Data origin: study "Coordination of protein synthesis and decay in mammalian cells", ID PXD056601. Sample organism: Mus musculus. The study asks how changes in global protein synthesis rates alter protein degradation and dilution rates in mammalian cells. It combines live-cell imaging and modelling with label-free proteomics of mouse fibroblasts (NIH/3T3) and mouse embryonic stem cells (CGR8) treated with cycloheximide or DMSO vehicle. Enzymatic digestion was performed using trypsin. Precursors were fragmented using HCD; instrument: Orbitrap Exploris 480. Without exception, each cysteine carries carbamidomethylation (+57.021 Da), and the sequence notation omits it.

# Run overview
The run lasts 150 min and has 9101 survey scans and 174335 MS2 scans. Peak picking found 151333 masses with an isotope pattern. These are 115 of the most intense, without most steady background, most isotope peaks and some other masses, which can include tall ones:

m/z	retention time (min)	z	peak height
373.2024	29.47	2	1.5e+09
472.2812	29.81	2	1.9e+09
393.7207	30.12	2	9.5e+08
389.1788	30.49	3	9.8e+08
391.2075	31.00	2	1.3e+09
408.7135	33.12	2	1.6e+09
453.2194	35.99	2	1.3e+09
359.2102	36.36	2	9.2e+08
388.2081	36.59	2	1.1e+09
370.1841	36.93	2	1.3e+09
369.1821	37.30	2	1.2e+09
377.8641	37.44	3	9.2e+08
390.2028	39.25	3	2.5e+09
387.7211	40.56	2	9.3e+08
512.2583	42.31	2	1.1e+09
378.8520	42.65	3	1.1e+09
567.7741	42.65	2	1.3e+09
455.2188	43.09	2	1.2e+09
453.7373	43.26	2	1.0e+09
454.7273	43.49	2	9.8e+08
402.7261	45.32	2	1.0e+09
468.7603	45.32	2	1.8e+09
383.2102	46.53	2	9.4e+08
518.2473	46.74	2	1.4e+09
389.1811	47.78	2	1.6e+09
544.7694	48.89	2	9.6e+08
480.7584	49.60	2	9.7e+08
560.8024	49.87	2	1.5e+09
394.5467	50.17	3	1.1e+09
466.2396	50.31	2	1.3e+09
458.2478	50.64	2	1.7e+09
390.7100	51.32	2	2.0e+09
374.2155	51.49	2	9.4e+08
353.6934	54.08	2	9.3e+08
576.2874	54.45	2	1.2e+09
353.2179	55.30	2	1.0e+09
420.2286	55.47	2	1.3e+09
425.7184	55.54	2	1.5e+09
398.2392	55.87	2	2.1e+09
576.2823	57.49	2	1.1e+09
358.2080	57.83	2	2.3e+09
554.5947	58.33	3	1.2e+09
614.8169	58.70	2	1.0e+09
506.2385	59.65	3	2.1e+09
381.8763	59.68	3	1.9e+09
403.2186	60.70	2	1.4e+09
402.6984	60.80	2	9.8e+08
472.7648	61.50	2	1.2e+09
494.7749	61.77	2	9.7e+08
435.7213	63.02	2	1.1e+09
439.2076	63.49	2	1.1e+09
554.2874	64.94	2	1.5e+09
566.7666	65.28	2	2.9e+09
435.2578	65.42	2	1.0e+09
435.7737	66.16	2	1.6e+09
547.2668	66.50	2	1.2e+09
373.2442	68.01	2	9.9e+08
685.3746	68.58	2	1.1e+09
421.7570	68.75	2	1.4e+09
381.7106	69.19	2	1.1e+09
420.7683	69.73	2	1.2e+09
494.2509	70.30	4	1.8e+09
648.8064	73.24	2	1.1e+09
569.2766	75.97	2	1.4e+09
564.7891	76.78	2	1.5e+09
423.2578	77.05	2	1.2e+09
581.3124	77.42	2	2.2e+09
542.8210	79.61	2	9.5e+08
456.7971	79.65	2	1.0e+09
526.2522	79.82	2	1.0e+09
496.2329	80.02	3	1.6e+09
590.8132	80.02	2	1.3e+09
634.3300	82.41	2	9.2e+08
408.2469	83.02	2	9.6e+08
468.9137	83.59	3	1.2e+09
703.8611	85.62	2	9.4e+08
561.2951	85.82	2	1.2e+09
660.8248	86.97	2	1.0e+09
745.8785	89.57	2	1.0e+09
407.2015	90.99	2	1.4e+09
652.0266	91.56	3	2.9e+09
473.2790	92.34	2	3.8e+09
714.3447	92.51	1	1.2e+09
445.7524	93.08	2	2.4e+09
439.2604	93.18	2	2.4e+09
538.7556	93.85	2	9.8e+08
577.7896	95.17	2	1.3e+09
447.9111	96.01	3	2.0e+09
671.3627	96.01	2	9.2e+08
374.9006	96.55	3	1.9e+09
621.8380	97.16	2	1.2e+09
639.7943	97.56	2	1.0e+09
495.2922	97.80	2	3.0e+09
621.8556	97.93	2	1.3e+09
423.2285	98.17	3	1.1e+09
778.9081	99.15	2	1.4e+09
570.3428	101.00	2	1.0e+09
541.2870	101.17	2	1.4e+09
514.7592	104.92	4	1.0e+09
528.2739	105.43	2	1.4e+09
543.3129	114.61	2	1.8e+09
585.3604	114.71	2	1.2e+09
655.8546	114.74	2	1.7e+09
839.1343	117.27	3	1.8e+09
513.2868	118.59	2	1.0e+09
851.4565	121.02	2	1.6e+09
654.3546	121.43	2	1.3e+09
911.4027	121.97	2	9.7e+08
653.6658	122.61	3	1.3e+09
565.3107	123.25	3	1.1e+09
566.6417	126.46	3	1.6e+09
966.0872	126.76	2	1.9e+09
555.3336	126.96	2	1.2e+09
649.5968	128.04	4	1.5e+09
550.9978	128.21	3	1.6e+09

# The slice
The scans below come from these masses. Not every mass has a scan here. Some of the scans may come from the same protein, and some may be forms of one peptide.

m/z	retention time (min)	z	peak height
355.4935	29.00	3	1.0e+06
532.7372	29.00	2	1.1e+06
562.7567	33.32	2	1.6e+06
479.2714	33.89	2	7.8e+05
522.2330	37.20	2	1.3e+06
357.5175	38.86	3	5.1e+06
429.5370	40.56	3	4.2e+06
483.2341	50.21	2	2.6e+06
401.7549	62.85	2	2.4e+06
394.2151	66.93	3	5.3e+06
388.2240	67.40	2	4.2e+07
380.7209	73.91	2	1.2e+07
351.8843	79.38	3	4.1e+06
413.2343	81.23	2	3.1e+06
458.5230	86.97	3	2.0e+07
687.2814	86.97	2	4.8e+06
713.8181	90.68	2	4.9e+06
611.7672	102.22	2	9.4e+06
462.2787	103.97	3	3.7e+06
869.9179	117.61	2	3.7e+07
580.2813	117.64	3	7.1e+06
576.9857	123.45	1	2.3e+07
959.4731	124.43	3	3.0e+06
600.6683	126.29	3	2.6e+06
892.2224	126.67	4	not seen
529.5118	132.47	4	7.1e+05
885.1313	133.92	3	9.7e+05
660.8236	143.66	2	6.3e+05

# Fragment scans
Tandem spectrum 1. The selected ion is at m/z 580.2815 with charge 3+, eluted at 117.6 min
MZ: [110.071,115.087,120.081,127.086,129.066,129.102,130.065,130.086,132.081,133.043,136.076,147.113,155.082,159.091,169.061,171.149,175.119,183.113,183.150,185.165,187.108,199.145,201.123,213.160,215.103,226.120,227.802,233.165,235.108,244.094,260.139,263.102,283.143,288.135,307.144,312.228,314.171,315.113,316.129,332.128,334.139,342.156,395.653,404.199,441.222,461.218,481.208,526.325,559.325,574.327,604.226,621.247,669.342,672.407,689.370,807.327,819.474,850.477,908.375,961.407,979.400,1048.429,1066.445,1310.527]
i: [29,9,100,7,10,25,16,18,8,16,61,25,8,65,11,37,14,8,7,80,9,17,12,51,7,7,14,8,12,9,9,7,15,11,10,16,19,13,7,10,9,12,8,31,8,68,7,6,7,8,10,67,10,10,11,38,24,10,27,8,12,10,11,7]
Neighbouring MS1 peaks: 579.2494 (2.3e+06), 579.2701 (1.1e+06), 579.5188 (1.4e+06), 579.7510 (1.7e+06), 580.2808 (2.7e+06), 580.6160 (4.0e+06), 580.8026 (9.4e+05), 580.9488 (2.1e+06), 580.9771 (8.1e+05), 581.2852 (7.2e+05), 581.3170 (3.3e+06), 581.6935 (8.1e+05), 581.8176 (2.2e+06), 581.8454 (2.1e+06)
Identified fragments: 120.081: Imm-F | 127.086: internal-GP-CO | 129.102: y1-H2O | 130.086: y1-NH3 | 133.043: Imm-C(cam) | 147.113: y1 | 155.082: internal-GP | 159.091: Imm-W | 171.149: internal-VV-CO | 185.165: a2 | 187.108: internal-VD-CO | 199.145: internal-VV | 213.160: b2 | 215.103: internal-VD | 235.108: internal-FS | 260.139: internal-TW-CO | 263.102: internal-DF | 288.135: internal-TW | 307.144: y2 | 312.228: b3 | 314.171: internal-VVD | 315.113: internal-CGP | 395.653: y6-NH3^2+ | 404.199: y3 | 461.218: y4 | 481.208: y8-H2O^2+ | 526.325: b5 | 604.226: y5-NH3 | 621.247: y5 | 807.327: y6 | 908.375: y7 | 961.407: y8-H2O | 1048.429: y9-H2O | 1066.445: y9 | 1310.527: y11-H2O
First choice: LVVVDFSATWCGPCK - very strong, 99%
Protein: Thioredoxin (Txn, P10639)

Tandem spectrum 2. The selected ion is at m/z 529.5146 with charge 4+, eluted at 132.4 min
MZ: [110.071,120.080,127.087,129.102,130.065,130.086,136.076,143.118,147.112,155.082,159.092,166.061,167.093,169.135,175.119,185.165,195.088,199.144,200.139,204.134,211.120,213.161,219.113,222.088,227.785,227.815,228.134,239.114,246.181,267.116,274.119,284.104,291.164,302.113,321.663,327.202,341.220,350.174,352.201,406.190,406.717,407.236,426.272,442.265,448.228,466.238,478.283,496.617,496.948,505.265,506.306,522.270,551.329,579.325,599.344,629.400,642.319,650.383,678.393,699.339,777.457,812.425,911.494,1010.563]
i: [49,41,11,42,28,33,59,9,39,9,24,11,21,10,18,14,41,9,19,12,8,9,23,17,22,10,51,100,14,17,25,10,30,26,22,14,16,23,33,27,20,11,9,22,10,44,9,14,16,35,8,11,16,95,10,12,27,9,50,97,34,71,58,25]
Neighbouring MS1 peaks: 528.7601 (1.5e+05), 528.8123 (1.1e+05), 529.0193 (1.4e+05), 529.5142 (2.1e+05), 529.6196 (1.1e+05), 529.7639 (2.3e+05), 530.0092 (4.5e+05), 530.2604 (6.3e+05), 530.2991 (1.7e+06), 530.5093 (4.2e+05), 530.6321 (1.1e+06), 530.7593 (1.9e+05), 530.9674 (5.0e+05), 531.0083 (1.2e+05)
Identified fragments: 110.071: Imm-H | 129.102: y1-H2O | 130.086: y1-NH3 | 147.112: y1 | 246.181: y2 | 321.663: b6^2+ | 350.174: b7^2+ | 406.717: b8^2+ | 642.319: b6 | 699.339: b7 | 812.425: b8
First choice: RDIAADGLCHLHDPNSPVK - strong, 85%
Protein: Nucleic acid dioxygenase ALKBH1 (Alkbh1, P0CB42)

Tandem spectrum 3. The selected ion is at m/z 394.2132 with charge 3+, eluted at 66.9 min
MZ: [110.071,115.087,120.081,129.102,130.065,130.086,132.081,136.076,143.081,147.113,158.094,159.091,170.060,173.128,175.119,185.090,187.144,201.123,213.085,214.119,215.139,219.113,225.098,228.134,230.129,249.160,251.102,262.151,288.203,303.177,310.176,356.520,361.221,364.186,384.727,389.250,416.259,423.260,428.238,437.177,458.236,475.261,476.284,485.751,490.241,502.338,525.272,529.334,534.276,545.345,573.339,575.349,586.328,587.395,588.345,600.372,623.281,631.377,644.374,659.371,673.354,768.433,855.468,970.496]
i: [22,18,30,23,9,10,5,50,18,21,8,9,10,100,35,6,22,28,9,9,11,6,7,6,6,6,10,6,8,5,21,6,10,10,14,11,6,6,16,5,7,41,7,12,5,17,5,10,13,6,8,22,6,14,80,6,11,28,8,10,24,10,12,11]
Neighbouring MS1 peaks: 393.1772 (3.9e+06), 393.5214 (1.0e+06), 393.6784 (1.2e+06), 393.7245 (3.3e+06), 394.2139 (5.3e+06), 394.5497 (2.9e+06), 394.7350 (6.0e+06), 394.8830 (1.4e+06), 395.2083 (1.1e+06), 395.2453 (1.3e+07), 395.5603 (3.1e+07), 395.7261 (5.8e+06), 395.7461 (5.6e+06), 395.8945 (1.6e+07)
Identified fragments: 110.071: Imm-H | 158.094: y1-NH3 | 175.119: y1 | 288.203: y2 | 356.520: y9^3+ | 389.250: y3 | 428.238: y7^2+ | 437.177: internal-PDSH | 485.751: y8^2+ | 502.338: y4 | 525.272: y9-H2O^2+ | 534.276: y9^2+ | 631.377: y5 | 768.433: y6 | 855.468: y7 | 970.496: y8
First choice: IPDSHEITLR - very strong, 99%
Protein: WD repeat-containing protein 70 (Wdr70, Q3TWF6)

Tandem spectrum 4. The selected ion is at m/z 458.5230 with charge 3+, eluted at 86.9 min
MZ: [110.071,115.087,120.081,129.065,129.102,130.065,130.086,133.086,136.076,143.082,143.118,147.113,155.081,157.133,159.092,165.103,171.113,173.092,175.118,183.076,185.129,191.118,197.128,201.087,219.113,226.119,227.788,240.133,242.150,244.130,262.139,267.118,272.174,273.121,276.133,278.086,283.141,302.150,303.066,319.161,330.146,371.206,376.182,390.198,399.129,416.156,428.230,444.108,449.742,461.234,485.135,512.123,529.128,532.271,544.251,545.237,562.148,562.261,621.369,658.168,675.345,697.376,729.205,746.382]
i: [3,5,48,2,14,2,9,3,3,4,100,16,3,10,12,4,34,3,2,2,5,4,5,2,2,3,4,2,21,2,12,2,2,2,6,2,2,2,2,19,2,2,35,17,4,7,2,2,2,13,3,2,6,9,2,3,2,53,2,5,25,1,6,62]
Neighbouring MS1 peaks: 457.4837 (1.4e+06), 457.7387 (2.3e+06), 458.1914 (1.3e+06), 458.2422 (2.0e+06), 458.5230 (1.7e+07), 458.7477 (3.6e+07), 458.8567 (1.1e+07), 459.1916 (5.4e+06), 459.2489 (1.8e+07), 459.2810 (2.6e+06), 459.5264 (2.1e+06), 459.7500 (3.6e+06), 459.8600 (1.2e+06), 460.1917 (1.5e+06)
Identified fragments: 120.081: Imm-F | 129.102: y1-H2O | 130.086: y1-NH3 | 147.113: y1 | 244.130: y2-H2O | 262.139: y2 | 319.161: y3 | 390.198: y4 | 461.234: y5 | 529.128: b4 | 532.271: y6 | 658.168: b5 | 729.205: b6
First choice: EAFQEALAAAGDK plus an iron(III) ion in place of three protons (+52.911 Da), site not determined - strong, 90%
Protein: Thioredoxin (Txn, P10639)

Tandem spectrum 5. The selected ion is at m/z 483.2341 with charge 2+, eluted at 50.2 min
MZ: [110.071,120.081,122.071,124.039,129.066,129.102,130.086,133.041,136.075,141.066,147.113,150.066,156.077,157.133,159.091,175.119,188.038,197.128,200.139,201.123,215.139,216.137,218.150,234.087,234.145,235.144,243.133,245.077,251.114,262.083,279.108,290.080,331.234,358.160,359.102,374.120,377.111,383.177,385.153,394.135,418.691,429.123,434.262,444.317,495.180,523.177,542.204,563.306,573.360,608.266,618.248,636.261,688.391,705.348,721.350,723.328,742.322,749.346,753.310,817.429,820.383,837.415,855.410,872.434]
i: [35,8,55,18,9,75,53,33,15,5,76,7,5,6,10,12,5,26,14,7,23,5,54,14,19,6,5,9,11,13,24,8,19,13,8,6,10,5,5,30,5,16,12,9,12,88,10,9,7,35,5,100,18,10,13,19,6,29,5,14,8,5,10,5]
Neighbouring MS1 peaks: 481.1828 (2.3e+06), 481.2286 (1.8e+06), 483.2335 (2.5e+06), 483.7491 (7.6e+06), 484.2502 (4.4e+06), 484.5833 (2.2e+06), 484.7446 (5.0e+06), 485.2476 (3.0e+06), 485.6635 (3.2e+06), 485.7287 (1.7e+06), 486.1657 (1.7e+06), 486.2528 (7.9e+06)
Identified fragments: 129.102: y1-H2O | 130.086: y1-NH3 | 133.041: Imm-C(cam) | 147.113: y1 | 215.139: a2 | 216.137: y2-H2O | 234.145: y2 | 243.133: b2 | 385.153: b3-H2O | 434.262: y4 | 563.306: y5 | 723.328: y6
First choice: EICESISK - very strong, 98%
Protein: Protein SAAL1 (Saal1, Q9D2C2)

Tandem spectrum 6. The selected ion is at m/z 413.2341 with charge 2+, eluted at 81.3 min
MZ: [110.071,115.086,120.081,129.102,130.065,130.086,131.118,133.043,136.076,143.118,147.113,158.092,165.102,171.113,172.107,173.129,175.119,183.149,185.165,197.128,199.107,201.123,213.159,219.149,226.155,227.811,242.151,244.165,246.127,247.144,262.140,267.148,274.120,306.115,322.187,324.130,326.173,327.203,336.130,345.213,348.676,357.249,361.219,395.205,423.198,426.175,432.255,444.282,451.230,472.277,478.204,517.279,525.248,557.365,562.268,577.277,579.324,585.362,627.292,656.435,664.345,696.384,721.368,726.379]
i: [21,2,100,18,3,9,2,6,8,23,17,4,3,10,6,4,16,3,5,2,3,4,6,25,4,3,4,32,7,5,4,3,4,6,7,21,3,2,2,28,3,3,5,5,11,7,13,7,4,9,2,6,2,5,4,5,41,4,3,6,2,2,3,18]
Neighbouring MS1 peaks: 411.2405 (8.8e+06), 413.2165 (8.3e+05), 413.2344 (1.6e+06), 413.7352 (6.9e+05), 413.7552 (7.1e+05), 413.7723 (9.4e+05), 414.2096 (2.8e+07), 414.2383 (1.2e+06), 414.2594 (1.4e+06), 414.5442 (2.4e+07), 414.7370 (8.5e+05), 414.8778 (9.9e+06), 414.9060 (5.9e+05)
Identified fragments: 120.081: Imm-F | 158.092: y1-NH3 | 175.119: y1 | 219.149: a2 | 247.144: b2 | 361.219: y3 | 432.255: y4 | 579.324: y5
First choice: VFFASVR - very strong, 98%
Protein: a variant or close relative of Mitogen-activated protein kinase kinase kinase kinase 4 (Map4k4, P97820)
Probably co-isolated: GEHVPGFCLPK (3+, m/z 414.21): 147.113: y1 | 244.165: y2 | 324.130: b3 | 357.249: y3 | 423.198: b4 | 517.279: y4 | 664.345: y5 | 721.368: y6

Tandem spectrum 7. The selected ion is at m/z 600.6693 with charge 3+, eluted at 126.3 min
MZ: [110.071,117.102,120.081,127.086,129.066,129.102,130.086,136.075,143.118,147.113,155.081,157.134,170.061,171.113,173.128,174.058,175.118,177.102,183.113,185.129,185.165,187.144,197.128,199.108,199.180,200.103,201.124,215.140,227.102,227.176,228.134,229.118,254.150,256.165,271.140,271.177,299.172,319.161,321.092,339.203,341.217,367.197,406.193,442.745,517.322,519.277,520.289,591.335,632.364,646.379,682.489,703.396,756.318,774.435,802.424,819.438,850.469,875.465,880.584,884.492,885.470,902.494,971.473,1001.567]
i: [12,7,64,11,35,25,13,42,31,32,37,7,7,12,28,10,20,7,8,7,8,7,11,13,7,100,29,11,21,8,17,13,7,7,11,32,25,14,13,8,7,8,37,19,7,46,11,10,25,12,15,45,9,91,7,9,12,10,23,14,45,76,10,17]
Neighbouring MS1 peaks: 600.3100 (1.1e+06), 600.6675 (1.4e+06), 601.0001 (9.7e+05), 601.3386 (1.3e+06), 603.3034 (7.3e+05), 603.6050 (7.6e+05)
Identified fragments: 110.071: Imm-H | 120.081: Imm-F | 129.102: y1-H2O | 130.086: y1-NH3 | 147.113: y1 | 201.124: a2 | 215.140: y4-NH3^2+ | 229.118: b2 | 646.379: y6 | 819.438: b8-H2O | 850.469: y8
First choice: DIIHTIGSLGFEASLVK - strong, 90%
Protein: Copper-transporting ATPase 1 (Atp7a, Q64430)

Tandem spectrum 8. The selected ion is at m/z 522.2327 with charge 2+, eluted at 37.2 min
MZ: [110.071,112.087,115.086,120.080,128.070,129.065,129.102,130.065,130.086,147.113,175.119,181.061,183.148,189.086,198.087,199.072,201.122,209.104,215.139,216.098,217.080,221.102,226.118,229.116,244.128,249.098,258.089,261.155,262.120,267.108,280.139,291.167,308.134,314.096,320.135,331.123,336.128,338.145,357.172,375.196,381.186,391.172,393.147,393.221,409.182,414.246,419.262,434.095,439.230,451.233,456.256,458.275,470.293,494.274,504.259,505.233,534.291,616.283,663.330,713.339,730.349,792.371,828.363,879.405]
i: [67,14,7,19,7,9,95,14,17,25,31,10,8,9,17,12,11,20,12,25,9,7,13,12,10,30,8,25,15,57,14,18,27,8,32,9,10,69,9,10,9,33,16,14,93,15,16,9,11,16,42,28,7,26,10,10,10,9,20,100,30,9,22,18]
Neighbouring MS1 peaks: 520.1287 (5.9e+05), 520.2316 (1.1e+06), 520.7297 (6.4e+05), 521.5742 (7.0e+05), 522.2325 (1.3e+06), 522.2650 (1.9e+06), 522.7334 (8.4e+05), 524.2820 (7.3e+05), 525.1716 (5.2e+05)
Identified fragments: 112.087: Imm-R-NH3 | 175.119: y1 | 198.087: b2-H2O | 199.072: b2-NH3 | 216.098: b2 | 314.096: b3-NH3 | 331.123: b3 | 357.172: y6^2+ | 439.230: y4-NH3 | 456.256: y4 | 616.283: y5 | 713.339: y6 | 828.363: y7
First choice: SQDPCPPSR - very strong, 99%
Protein: Mitogen-activated protein kinase kinase kinase kinase 4 (Map4k4, P97820)
Probably co-isolated: KVELSESEEDKGSK (3+, m/z 522.26): 147.113: y1 | 291.167: y3 | 419.262: y4 | 470.293: b4 | 663.330: y6 | 792.371: y7 | 879.405: y8

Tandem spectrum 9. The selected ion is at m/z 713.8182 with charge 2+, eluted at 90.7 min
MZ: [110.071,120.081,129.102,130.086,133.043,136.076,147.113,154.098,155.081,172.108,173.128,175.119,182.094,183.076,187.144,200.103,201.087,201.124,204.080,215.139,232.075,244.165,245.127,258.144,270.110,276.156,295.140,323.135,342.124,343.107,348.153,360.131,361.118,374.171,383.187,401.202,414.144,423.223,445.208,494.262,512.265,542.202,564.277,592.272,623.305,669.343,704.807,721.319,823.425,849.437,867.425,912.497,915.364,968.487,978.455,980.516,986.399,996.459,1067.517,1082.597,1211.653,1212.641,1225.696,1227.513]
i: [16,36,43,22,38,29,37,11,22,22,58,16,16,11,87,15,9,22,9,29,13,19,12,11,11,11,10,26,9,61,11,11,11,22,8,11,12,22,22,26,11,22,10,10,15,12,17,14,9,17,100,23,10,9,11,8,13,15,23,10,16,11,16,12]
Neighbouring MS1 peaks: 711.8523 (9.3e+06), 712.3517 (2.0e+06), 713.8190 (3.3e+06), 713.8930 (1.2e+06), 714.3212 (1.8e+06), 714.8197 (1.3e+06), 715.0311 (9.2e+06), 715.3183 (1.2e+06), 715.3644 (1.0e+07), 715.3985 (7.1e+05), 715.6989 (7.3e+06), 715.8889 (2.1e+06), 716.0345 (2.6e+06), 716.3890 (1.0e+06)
Identified fragments: 120.081: Imm-F | 129.102: y1-H2O | 130.086: y1-NH3 | 133.043: Imm-C(cam) | 147.113: y1 | 172.108: a2 | 182.094: b2-H2O | 183.076: b2-NH3 | 200.103: b2 | 201.087: internal-AE | 204.080: internal-AC-CO | 232.075: internal-AC | 245.127: internal-PF | 258.144: y2-H2O | 276.156: y2 | 342.124: b3-H2O | 343.107: b3-NH3 | 348.153: internal-FEA | 360.131: b3 | 361.118: internal-CAE | 374.171: internal-EPF | 414.144: b4-NH3 | 423.223: y3 | 445.208: internal-AEPF | 494.262: y4 | 542.202: b5-H2O | 592.272: internal-PFEAF | 623.305: y5 | 704.807: p-H2O^2+ | 721.319: internal-PFEAFE | 867.425: y7 | 915.364: b8-H2O | 978.455: y8-H2O | 986.399: b9-H2O | 996.459: y8 | 1067.517: y9
First choice: QACAEPFEAFEK - very strong, 99%
Protein: Coiled-coil-helix-coiled-coil-helix domain-containing protein 5 (Chchd5, Q9CQP3)

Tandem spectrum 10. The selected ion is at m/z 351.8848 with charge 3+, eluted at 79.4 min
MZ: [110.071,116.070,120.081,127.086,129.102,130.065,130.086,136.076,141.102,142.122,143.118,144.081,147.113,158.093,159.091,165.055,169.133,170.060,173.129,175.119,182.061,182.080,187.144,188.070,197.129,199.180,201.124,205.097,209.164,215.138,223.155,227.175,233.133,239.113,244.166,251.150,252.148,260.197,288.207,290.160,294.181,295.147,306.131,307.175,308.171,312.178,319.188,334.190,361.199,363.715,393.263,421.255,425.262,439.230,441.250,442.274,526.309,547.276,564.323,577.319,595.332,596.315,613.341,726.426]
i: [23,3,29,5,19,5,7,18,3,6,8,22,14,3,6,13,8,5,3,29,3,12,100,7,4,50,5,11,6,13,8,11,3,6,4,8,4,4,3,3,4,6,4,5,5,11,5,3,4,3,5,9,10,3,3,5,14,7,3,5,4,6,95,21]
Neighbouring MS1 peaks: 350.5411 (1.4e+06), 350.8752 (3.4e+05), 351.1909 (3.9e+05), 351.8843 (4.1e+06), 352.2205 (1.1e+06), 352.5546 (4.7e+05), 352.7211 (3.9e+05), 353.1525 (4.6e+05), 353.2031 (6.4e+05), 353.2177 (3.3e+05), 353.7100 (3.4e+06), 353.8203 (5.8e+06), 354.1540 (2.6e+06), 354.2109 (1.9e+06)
Identified fragments: 110.071: Imm-H | 158.093: y1-NH3 | 173.129: internal-IS-CO | 175.119: y1 | 187.144: a2 | 197.129: b2-H2O | 199.180: internal-LL-CO | 201.124: internal-IS | 215.138: b2 | 223.155: internal-LH-CO | 227.175: internal-LL | 251.150: internal-LH | 295.147: y2-NH3 | 307.175: y5^2+ | 312.178: y2 | 363.715: y6^2+ | 425.262: y3 | 439.230: internal-STLH | 526.309: y4 | 595.332: y5-H2O | 596.315: y5-NH3 | 613.341: y5 | 726.426: y6
First choice: TLLISTLHR - strong, 90%; KKAIHLSEK - very weak, 5%
More than one peptide fits the precursor and some of the fragments.

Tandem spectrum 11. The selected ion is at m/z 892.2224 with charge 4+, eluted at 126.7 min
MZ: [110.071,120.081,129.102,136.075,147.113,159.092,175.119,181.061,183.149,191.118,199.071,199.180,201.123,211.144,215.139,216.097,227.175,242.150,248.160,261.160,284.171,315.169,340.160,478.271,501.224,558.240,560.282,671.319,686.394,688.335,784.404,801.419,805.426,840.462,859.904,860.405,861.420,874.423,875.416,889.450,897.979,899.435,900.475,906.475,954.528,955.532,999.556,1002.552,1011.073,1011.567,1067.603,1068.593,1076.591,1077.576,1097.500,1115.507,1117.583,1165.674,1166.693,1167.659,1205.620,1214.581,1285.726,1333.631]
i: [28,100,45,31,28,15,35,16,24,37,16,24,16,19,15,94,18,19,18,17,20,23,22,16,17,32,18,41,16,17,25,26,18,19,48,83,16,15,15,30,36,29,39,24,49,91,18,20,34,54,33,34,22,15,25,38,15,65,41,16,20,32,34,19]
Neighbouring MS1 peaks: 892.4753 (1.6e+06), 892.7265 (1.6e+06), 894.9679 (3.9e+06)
Identified fragments: 110.071: Imm-H | 120.081: Imm-F | 129.102: y1-H2O | 147.113: y1 | 191.118: a2 | 284.171: y2 | 340.160: internal-PGGQ | 478.271: y9^2+ | 840.462: y16^2+ | 897.979: y17^2+ | 954.528: y18^2+ | 955.532: y9 | 1002.552: y19-NH3^2+ | 1011.073: y19^2+ | 1011.567: y19^2+ 13C | 1067.603: y20^2+ | 1165.674: y11
First choice: AFPGGQSMILDSEVLLIDNNTGKPLPFGTLGVHK - strong, 90%
Protein: DNA ligase 3 (Lig3, P97386)

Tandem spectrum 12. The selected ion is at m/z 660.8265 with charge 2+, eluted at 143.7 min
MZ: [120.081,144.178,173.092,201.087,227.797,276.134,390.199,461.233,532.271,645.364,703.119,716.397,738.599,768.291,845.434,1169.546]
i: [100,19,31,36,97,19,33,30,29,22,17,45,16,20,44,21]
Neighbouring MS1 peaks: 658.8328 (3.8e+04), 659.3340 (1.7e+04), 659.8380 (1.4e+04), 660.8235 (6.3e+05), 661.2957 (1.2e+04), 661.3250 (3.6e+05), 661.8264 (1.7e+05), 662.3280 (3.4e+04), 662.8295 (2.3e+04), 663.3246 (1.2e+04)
Against scan 4, this peptide measures about 52.91 Da lighter. The peaks in common include scan 4's y4, y5 and y6.
Identified fragments: 120.081: Imm-F | 173.092: a2 | 201.087: b2 | 276.134: internal-FQ | 390.199: y4 | 461.233: y5 | 532.271: y6 | 645.364: y7 | 716.397: y8 | 845.434: y9
First choice: EAFQEALAAAGDK - very strong, 99%
Protein: Thioredoxin (Txn, P10639)

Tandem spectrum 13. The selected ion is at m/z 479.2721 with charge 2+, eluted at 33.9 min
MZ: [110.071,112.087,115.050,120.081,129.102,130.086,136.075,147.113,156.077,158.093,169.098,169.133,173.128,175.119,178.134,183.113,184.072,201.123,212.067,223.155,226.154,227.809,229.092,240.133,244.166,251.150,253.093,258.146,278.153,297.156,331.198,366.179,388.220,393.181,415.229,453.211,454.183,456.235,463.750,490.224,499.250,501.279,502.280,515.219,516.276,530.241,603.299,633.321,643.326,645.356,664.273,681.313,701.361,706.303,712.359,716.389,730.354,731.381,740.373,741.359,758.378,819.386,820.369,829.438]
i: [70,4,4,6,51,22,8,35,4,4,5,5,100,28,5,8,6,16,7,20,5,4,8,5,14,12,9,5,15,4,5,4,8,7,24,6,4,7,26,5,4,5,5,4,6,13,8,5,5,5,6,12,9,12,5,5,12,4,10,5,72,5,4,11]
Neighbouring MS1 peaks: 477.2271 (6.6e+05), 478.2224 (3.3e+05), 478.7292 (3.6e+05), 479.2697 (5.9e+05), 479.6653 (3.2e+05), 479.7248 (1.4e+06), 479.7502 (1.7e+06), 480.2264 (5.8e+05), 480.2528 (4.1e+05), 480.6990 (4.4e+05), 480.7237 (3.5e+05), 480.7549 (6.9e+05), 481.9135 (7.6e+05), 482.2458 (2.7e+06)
Identified fragments: no ion series assigned
First choice: unassigned
Seems to contain ions of: SLGGQQGSPK (2+, m/z 479.75): 147.113: y1 | 201.123: b2 | 244.166: y2 | 258.146: b3 | 331.198: y3 | 388.220: y4 | 516.276: y5 | 701.361: y7 | 758.378: y8

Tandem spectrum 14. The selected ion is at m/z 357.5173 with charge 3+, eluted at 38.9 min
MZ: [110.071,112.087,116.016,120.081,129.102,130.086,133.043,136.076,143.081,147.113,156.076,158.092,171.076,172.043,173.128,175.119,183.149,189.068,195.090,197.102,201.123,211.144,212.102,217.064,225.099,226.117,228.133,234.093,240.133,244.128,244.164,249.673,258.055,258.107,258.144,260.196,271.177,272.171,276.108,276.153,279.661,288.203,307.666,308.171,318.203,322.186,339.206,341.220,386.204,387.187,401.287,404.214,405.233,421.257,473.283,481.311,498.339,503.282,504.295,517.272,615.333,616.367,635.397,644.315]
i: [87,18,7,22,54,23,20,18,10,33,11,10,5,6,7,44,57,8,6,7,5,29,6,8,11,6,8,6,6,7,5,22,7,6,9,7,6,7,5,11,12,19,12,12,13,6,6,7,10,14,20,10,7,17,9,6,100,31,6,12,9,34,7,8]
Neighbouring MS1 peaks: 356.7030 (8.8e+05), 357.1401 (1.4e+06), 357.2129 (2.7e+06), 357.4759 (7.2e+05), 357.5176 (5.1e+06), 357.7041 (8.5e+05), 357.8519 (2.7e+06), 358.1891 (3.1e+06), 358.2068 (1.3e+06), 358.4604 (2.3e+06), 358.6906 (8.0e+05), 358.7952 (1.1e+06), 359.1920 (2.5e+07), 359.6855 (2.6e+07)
Identified fragments: 110.071: Imm-H | 112.087: Imm-R-NH3 | 133.043: a1 | 158.092: y1-NH3 | 175.119: y1 | 234.093: a2 | 249.673: y4^2+ | 271.177: y2-NH3 | 288.203: y2 | 318.203: y5^2+ | 401.287: y3 | 405.233: y7^2+ | 481.311: y4-NH3 | 498.339: y4 | 635.397: y5
First choice: CTSSHPIIR - very strong, 99%
Protein: Coiled-coil-helix-coiled-coil-helix domain-containing protein 5 (Chchd5, Q9CQP3)

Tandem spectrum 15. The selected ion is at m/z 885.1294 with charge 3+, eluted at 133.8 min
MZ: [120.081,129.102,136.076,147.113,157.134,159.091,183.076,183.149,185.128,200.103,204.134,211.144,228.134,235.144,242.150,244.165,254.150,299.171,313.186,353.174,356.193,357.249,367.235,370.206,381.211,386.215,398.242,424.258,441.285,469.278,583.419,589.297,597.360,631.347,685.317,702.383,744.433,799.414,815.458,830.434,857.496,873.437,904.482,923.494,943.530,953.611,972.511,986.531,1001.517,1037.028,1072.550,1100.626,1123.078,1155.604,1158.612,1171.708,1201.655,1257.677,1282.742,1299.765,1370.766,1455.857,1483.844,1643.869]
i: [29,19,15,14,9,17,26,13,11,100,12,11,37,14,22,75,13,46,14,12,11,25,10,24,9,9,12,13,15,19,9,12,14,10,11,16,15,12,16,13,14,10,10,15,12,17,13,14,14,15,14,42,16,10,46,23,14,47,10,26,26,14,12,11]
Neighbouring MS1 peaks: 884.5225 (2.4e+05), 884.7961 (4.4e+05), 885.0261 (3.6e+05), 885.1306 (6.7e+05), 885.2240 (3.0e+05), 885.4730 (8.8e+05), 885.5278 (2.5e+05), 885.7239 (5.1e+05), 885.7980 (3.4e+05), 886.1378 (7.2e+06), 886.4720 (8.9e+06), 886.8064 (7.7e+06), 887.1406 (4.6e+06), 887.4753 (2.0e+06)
Identified fragments: 120.081: Imm-F | 129.102: y1-H2O | 147.113: y1 | 228.134: b2 | 702.383: b6 | 815.458: b7 | 943.530: b8 | 1072.550: b9
First choice: INIITM(+15.99)IQEDENFLLEVFSQLK - very weak, 30%
Protein: Protein PPP4R3C1 (Ppp4r3c1, Q3V0Y1), if the peptide is right

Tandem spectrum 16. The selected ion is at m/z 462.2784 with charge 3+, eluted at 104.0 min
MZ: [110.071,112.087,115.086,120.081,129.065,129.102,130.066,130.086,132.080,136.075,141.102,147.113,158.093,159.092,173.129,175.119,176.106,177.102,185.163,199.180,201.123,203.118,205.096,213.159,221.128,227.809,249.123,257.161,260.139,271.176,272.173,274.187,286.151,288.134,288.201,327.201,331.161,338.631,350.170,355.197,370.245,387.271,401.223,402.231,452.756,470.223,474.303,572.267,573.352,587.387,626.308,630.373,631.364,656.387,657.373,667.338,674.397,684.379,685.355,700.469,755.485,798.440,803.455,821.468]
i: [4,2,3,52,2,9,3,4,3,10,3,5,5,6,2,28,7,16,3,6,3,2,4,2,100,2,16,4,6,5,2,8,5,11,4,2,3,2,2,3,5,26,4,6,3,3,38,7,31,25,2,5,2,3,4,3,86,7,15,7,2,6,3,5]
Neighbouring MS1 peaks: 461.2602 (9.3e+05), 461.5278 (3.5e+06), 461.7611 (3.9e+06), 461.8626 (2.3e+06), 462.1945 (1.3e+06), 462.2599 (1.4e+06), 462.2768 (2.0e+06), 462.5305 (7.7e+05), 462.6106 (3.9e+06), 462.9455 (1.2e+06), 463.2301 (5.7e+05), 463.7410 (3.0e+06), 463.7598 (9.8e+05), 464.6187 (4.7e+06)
Identified fragments: 112.087: Imm-R-NH3 | 158.093: y1-NH3 | 175.119: y1 | 249.123: b5-H2O^2+ | 271.176: y2-NH3 | 288.201: y2 | 331.161: b3 | 355.197: internal-PSGL | 370.245: y3-NH3 | 387.271: y3 | 474.303: y4 | 572.267: b6 | 587.387: y5 | 667.338: b7-H2O | 685.355: b7 | 700.469: y6 | 798.440: b8
First choice: SKDPSGLLISVIR - very strong, 99%
Protein: Exocyst complex component 4 (Exoc4, O35382)
Probably co-isolated: TFTWLVR (2+, m/z 461.76): 274.187: y2 | 350.170: b3 | 573.352: y4 | 674.397: y5 | 821.468: y6

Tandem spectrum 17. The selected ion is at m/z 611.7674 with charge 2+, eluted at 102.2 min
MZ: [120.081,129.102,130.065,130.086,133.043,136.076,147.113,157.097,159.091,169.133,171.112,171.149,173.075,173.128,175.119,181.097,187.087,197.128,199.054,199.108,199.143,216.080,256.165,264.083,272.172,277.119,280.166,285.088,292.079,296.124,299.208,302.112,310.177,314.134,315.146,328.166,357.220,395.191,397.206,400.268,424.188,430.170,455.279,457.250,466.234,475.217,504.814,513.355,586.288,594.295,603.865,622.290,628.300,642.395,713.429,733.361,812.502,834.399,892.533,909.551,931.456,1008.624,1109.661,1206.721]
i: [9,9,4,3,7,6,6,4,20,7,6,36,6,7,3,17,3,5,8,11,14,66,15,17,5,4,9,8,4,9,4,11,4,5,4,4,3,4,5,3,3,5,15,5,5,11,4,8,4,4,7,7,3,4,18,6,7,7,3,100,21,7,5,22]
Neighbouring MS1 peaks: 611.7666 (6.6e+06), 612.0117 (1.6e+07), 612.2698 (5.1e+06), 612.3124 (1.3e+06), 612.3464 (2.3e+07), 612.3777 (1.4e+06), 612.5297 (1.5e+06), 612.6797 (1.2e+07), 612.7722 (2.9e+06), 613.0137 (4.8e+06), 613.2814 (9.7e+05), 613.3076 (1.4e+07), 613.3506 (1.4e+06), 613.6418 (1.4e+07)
Identified fragments: 120.081: Imm-F | 129.102: y1-H2O | 130.086: y1-NH3 | 133.043: a1 | 136.076: Imm-Y | 147.113: y1 | 264.083: a2 | 292.079: b2 | 310.177: y2 | 457.250: y3 | 466.234: y7^2+ | 586.288: y4 | 733.361: y5 | 834.399: y6 | 931.456: y7
First choice: CMPTFQ(+0.98)FYK - very strong, 98%
Protein: Thioredoxin (Txn, P10639)

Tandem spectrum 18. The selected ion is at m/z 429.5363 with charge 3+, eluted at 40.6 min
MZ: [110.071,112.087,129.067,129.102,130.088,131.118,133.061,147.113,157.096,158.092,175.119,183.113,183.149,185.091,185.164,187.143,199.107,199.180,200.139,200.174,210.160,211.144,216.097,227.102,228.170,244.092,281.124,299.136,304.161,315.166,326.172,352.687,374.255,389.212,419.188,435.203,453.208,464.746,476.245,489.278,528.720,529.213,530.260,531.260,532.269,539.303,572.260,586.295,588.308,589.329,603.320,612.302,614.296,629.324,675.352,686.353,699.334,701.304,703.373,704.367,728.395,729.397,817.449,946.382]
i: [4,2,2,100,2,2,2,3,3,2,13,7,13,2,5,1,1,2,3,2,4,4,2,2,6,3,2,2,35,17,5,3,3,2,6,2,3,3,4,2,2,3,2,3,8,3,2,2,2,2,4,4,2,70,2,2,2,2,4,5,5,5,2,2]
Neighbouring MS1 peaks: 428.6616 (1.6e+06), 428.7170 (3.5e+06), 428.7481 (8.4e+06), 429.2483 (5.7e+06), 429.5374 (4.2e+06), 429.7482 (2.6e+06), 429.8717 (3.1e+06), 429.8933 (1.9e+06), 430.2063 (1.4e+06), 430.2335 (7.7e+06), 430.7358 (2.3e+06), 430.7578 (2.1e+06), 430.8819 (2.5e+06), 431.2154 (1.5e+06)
Identified fragments: 110.071: Imm-H | 129.102: y1-H2O | 130.088: y1-NH3 | 147.113: y1 | 185.164: a2 | 435.203: y3 | 528.720: y8-H2O^2+ | 529.213: y8-NH3^2+ | 572.260: y4 | 586.295: b5 | 701.304: y5 | 946.382: y7
First choice: VLQNMEHCQK - strong, 90%
Protein: Protein SAAL1 (Saal1, Q9D2C2)

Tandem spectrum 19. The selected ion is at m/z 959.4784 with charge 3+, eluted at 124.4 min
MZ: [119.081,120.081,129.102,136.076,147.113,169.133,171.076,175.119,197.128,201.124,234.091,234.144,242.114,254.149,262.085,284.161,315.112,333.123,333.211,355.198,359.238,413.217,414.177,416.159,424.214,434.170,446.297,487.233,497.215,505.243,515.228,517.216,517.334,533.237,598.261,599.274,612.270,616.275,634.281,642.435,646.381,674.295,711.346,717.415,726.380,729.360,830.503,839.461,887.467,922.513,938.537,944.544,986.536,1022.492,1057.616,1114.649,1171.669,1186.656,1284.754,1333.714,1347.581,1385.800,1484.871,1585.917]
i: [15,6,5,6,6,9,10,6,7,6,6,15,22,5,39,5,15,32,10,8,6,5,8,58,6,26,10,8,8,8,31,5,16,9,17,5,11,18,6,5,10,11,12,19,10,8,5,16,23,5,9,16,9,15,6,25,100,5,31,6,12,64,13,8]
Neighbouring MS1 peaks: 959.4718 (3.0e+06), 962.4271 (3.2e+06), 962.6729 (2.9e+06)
Identified fragments: 120.081: Imm-F | 129.102: y1-H2O | 147.113: y1 | 201.124: y2-NH3 | 674.295: b12^2+ | 887.467: y8 | 986.536: y9 | 1186.656: y11 | 1333.714: y12 | 1347.581: b12
First choice: LPGQPHEDSEEQPVFSIVPCVLEAAK - weak, 60%
Protein: Protein SAAL1 (Saal1, Q9D2C2), if the peptide is right

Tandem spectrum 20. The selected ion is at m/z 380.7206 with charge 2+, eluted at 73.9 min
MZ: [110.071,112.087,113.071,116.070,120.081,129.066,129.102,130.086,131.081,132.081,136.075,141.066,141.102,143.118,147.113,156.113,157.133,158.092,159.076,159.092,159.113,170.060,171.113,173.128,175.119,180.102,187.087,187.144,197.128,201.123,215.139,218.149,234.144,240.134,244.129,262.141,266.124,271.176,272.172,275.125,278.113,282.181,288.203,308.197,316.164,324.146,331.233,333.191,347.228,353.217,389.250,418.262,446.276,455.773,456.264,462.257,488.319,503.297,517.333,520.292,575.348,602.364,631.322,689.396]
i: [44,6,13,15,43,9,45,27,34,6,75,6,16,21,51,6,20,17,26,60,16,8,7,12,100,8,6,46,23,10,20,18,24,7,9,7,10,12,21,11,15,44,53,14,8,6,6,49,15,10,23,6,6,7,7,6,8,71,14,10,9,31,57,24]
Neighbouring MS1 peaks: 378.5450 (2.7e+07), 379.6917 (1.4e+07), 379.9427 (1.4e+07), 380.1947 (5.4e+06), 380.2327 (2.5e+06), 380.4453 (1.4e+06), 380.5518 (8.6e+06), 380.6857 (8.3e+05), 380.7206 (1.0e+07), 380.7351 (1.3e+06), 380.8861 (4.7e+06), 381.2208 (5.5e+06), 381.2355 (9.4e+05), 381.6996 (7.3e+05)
Identified fragments: 112.087: Imm-R-NH3 | 131.081: a2 | 141.066: b2-H2O | 158.092: y1-NH3 | 159.076: b2 | 175.119: y1 | 488.319: y4 | 602.364: y5 | 689.396: y6
First choice: ASNLLSR - moderate, 65%; SAVSGAIR - very weak, 5%
More than one peptide fits the precursor and some of the fragments.
Protein: Protein PRRC2A (Prrc2a, Q7TSC1), if the peptide is right

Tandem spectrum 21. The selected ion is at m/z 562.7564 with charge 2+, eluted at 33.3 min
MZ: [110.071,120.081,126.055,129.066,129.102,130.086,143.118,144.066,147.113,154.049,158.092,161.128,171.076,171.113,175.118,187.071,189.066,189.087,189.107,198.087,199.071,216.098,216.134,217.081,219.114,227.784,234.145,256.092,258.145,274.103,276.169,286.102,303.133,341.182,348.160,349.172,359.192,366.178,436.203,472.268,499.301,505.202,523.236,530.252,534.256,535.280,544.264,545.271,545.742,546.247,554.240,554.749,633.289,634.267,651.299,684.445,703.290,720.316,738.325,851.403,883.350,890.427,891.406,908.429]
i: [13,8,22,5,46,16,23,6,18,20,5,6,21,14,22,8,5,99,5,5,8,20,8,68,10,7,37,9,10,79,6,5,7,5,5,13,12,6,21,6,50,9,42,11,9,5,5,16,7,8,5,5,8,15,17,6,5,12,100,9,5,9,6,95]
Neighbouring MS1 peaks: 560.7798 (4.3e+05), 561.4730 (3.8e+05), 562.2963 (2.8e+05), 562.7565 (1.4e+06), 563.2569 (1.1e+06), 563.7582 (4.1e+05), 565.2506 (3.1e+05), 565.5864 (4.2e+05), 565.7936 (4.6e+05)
Identified fragments: 129.102: y1-H2O | 130.086: y1-NH3 | 143.118: internal-GL-CO | 147.113: y1 | 171.113: internal-GL | 187.071: internal-EG | 189.087: a2 | 198.087: internal-SQ-H2O | 199.071: b2-H2O | 216.098: internal-SQ | 216.134: y2-H2O | 217.081: b2 | 234.145: y2 | 256.092: b3-H2O | 258.145: internal-GLS | 274.103: b3 | 349.172: y3 | 436.203: y4 | 523.236: y5 | 554.240: p-NH3^2+ | 634.267: y6-NH3 | 651.299: y6 | 720.316: y7-H2O | 738.325: y7 | 851.403: y8 | 890.427: y9-H2O | 891.406: y9-NH3 | 908.429: y9
First choice: SEGLSQSSDSK - very strong, 99%
Protein: Mitogen-activated protein kinase kinase kinase kinase 4 (Map4k4, P97820)

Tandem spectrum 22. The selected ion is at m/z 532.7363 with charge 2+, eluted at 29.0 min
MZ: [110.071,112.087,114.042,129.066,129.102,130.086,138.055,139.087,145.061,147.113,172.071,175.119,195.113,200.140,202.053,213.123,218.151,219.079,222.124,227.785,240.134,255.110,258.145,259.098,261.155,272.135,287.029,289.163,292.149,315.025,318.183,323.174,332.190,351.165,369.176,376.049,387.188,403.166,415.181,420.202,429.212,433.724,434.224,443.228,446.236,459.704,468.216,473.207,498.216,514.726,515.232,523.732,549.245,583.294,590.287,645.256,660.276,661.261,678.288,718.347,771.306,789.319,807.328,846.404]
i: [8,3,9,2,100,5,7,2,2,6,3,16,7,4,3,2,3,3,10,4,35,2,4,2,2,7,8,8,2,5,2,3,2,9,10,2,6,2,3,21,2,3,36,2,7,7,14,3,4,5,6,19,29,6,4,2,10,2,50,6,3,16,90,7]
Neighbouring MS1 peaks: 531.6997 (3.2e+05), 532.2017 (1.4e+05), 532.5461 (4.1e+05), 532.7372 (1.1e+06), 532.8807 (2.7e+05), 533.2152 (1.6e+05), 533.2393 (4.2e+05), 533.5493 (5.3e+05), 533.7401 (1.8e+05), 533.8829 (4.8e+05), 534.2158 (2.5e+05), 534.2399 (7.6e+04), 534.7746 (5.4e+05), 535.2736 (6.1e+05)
Identified fragments: 112.087: Imm-R-NH3 | 175.119: y1 | 240.134: b2-H2O | 258.145: b2 | 272.135: y2-NH3 | 289.163: y2 | 369.176: b3-H2O | 387.188: b3 | 420.202: y3 | 459.704: y7-NH3^2+ | 468.216: y7^2+ | 498.216: b4-H2O | 523.732: p-H2O^2+ | 549.245: y4 | 660.276: y5-H2O | 661.261: y5-NH3 | 678.288: y5 | 789.319: y6-H2O | 807.328: y6
First choice: EKEEEMNR - very strong, 99%
Protein: WD repeat-containing protein 70 (Wdr70, Q3TWF6)

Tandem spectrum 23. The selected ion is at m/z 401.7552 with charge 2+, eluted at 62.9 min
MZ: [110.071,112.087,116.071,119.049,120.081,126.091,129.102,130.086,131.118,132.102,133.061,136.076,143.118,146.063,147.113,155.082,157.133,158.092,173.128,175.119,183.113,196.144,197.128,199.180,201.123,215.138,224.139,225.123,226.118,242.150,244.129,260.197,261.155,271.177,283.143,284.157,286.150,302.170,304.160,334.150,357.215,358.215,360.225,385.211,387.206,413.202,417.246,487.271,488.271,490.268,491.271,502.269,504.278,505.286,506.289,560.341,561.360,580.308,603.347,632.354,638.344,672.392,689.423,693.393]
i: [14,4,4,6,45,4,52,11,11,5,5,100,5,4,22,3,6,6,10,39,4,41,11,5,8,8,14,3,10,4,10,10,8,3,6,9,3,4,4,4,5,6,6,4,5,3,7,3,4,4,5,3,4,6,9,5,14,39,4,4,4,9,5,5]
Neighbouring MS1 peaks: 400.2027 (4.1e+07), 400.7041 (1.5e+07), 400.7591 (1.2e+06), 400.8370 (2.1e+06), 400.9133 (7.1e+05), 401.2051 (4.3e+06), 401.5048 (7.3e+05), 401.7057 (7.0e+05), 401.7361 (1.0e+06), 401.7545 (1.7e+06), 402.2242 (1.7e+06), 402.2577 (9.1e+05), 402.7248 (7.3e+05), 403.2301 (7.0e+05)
Identified fragments: 129.102: y1-H2O | 130.086: y1-NH3 | 147.113: y1 | 224.139: b2-H2O | 225.123: b2-NH3 | 242.150: b2 | 260.197: y2 | 413.202: b4-NH3 | 561.360: y5 | 672.392: y6-NH3 | 689.423: y6
First choice: IQSTLLK - weak, 60%; LQSTLLK - very weak, 25%
Mass alone cannot separate the I and L versions.
Protein: Copper-transporting ATPase 1 (Atp7a, Q64430) (or a close relative)

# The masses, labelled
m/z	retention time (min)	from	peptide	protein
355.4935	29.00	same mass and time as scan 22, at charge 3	EKEEEMNR	Wdr70
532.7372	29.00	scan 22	EKEEEMNR	Wdr70
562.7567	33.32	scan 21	SEGLSQSSDSK	Map4k4
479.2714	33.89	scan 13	unassigned	-
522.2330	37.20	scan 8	SQDPCPPSR	Map4k4
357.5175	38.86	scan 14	CTSSHPIIR	Chchd5
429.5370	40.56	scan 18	VLQNMEHCQK	Saal1
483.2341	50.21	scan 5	EICESISK	Saal1
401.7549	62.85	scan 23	IQSTLLK (I or L uncertain)	Atp7a (or a close relative)
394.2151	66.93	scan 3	IPDSHEITLR	Wdr70
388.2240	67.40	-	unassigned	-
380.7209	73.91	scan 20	ASNLLSR (uncertain)	Prrc2a, if the peptide is right
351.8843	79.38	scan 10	TLLISTLHR	-
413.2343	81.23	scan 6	VFFASVR	a variant or close relative of Map4k4
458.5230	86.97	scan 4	EAFQEALAAAGDK and an iron(III) ion in place of three protons (+52.911 Da), position not fixed by the fragments	Txn
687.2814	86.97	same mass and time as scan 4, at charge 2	EAFQEALAAAGDK with an iron(III) ion in place of three protons (+52.911 Da); the site is not settled	Txn
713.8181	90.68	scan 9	QACAEPFEAFEK	Chchd5
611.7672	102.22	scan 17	CMPTFQ(+0.98)FYK	Txn
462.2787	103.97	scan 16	SKDPSGLLISVIR	Exoc4
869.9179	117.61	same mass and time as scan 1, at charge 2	LVVVDFSATWCGPCK	Txn
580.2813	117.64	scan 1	LVVVDFSATWCGPCK	Txn
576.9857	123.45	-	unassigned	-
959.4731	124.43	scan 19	LPGQPHEDSEEQPVFSIVPCVLEAAK (uncertain)	Saal1, if the peptide is right
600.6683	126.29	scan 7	DIIHTIGSLGFEASLVK	Atp7a
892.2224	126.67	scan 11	AFPGGQSMILDSEVLLIDNNTGKPLPFGTLGVHK	Lig3
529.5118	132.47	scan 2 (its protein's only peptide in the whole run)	RDIAADGLCHLHDPNSPVK	Alkbh1 (rests on one peptide)
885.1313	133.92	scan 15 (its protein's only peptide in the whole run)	INIITM(+15.99)IQEDENFLLEVFSQLK (only a guess)	Ppp4r3c1, if the peptide is right (rests on one peptide)
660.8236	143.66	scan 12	EAFQEALAAAGDK	Txn

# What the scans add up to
- Scans 1, 4, 12 and 17: 3 peptides of Thioredoxin (Txn, P10639). These scans cover residues 9-36 and 73-81 of its 105 residues.
- Scans 3 and 22: 2 peptides of WD repeat-containing protein 70 (Wdr70, Q3TWF6). These scans cover residues 62-69 and 173-182 of its 657 residues.
- Scans 5 and 18: 2 peptides of Protein SAAL1 (Saal1, Q9D2C2). These scans cover residues 126-133 and 359-368 of its 474 residues. Scan 19 may belong here too.
- Scans 6, 8 and 21: 3 peptides of Mitogen-activated protein kinase kinase kinase kinase 4 (Map4k4, P97820) or of its close relatives.
- Scans 7 and 23: 2 peptides of Copper-transporting ATPase 1 (Atp7a, Q64430). These scans cover residues 103-109 and 608-624 of its 1491 residues. 1 of the peptides could also come from a close relative.
- Scans 9 and 14: 2 peptides of Coiled-coil-helix-coiled-coil-helix domain-containing protein 5 (Chchd5, Q9CQP3). These scans cover residues 44-52 and 56-67 of its 110 residues.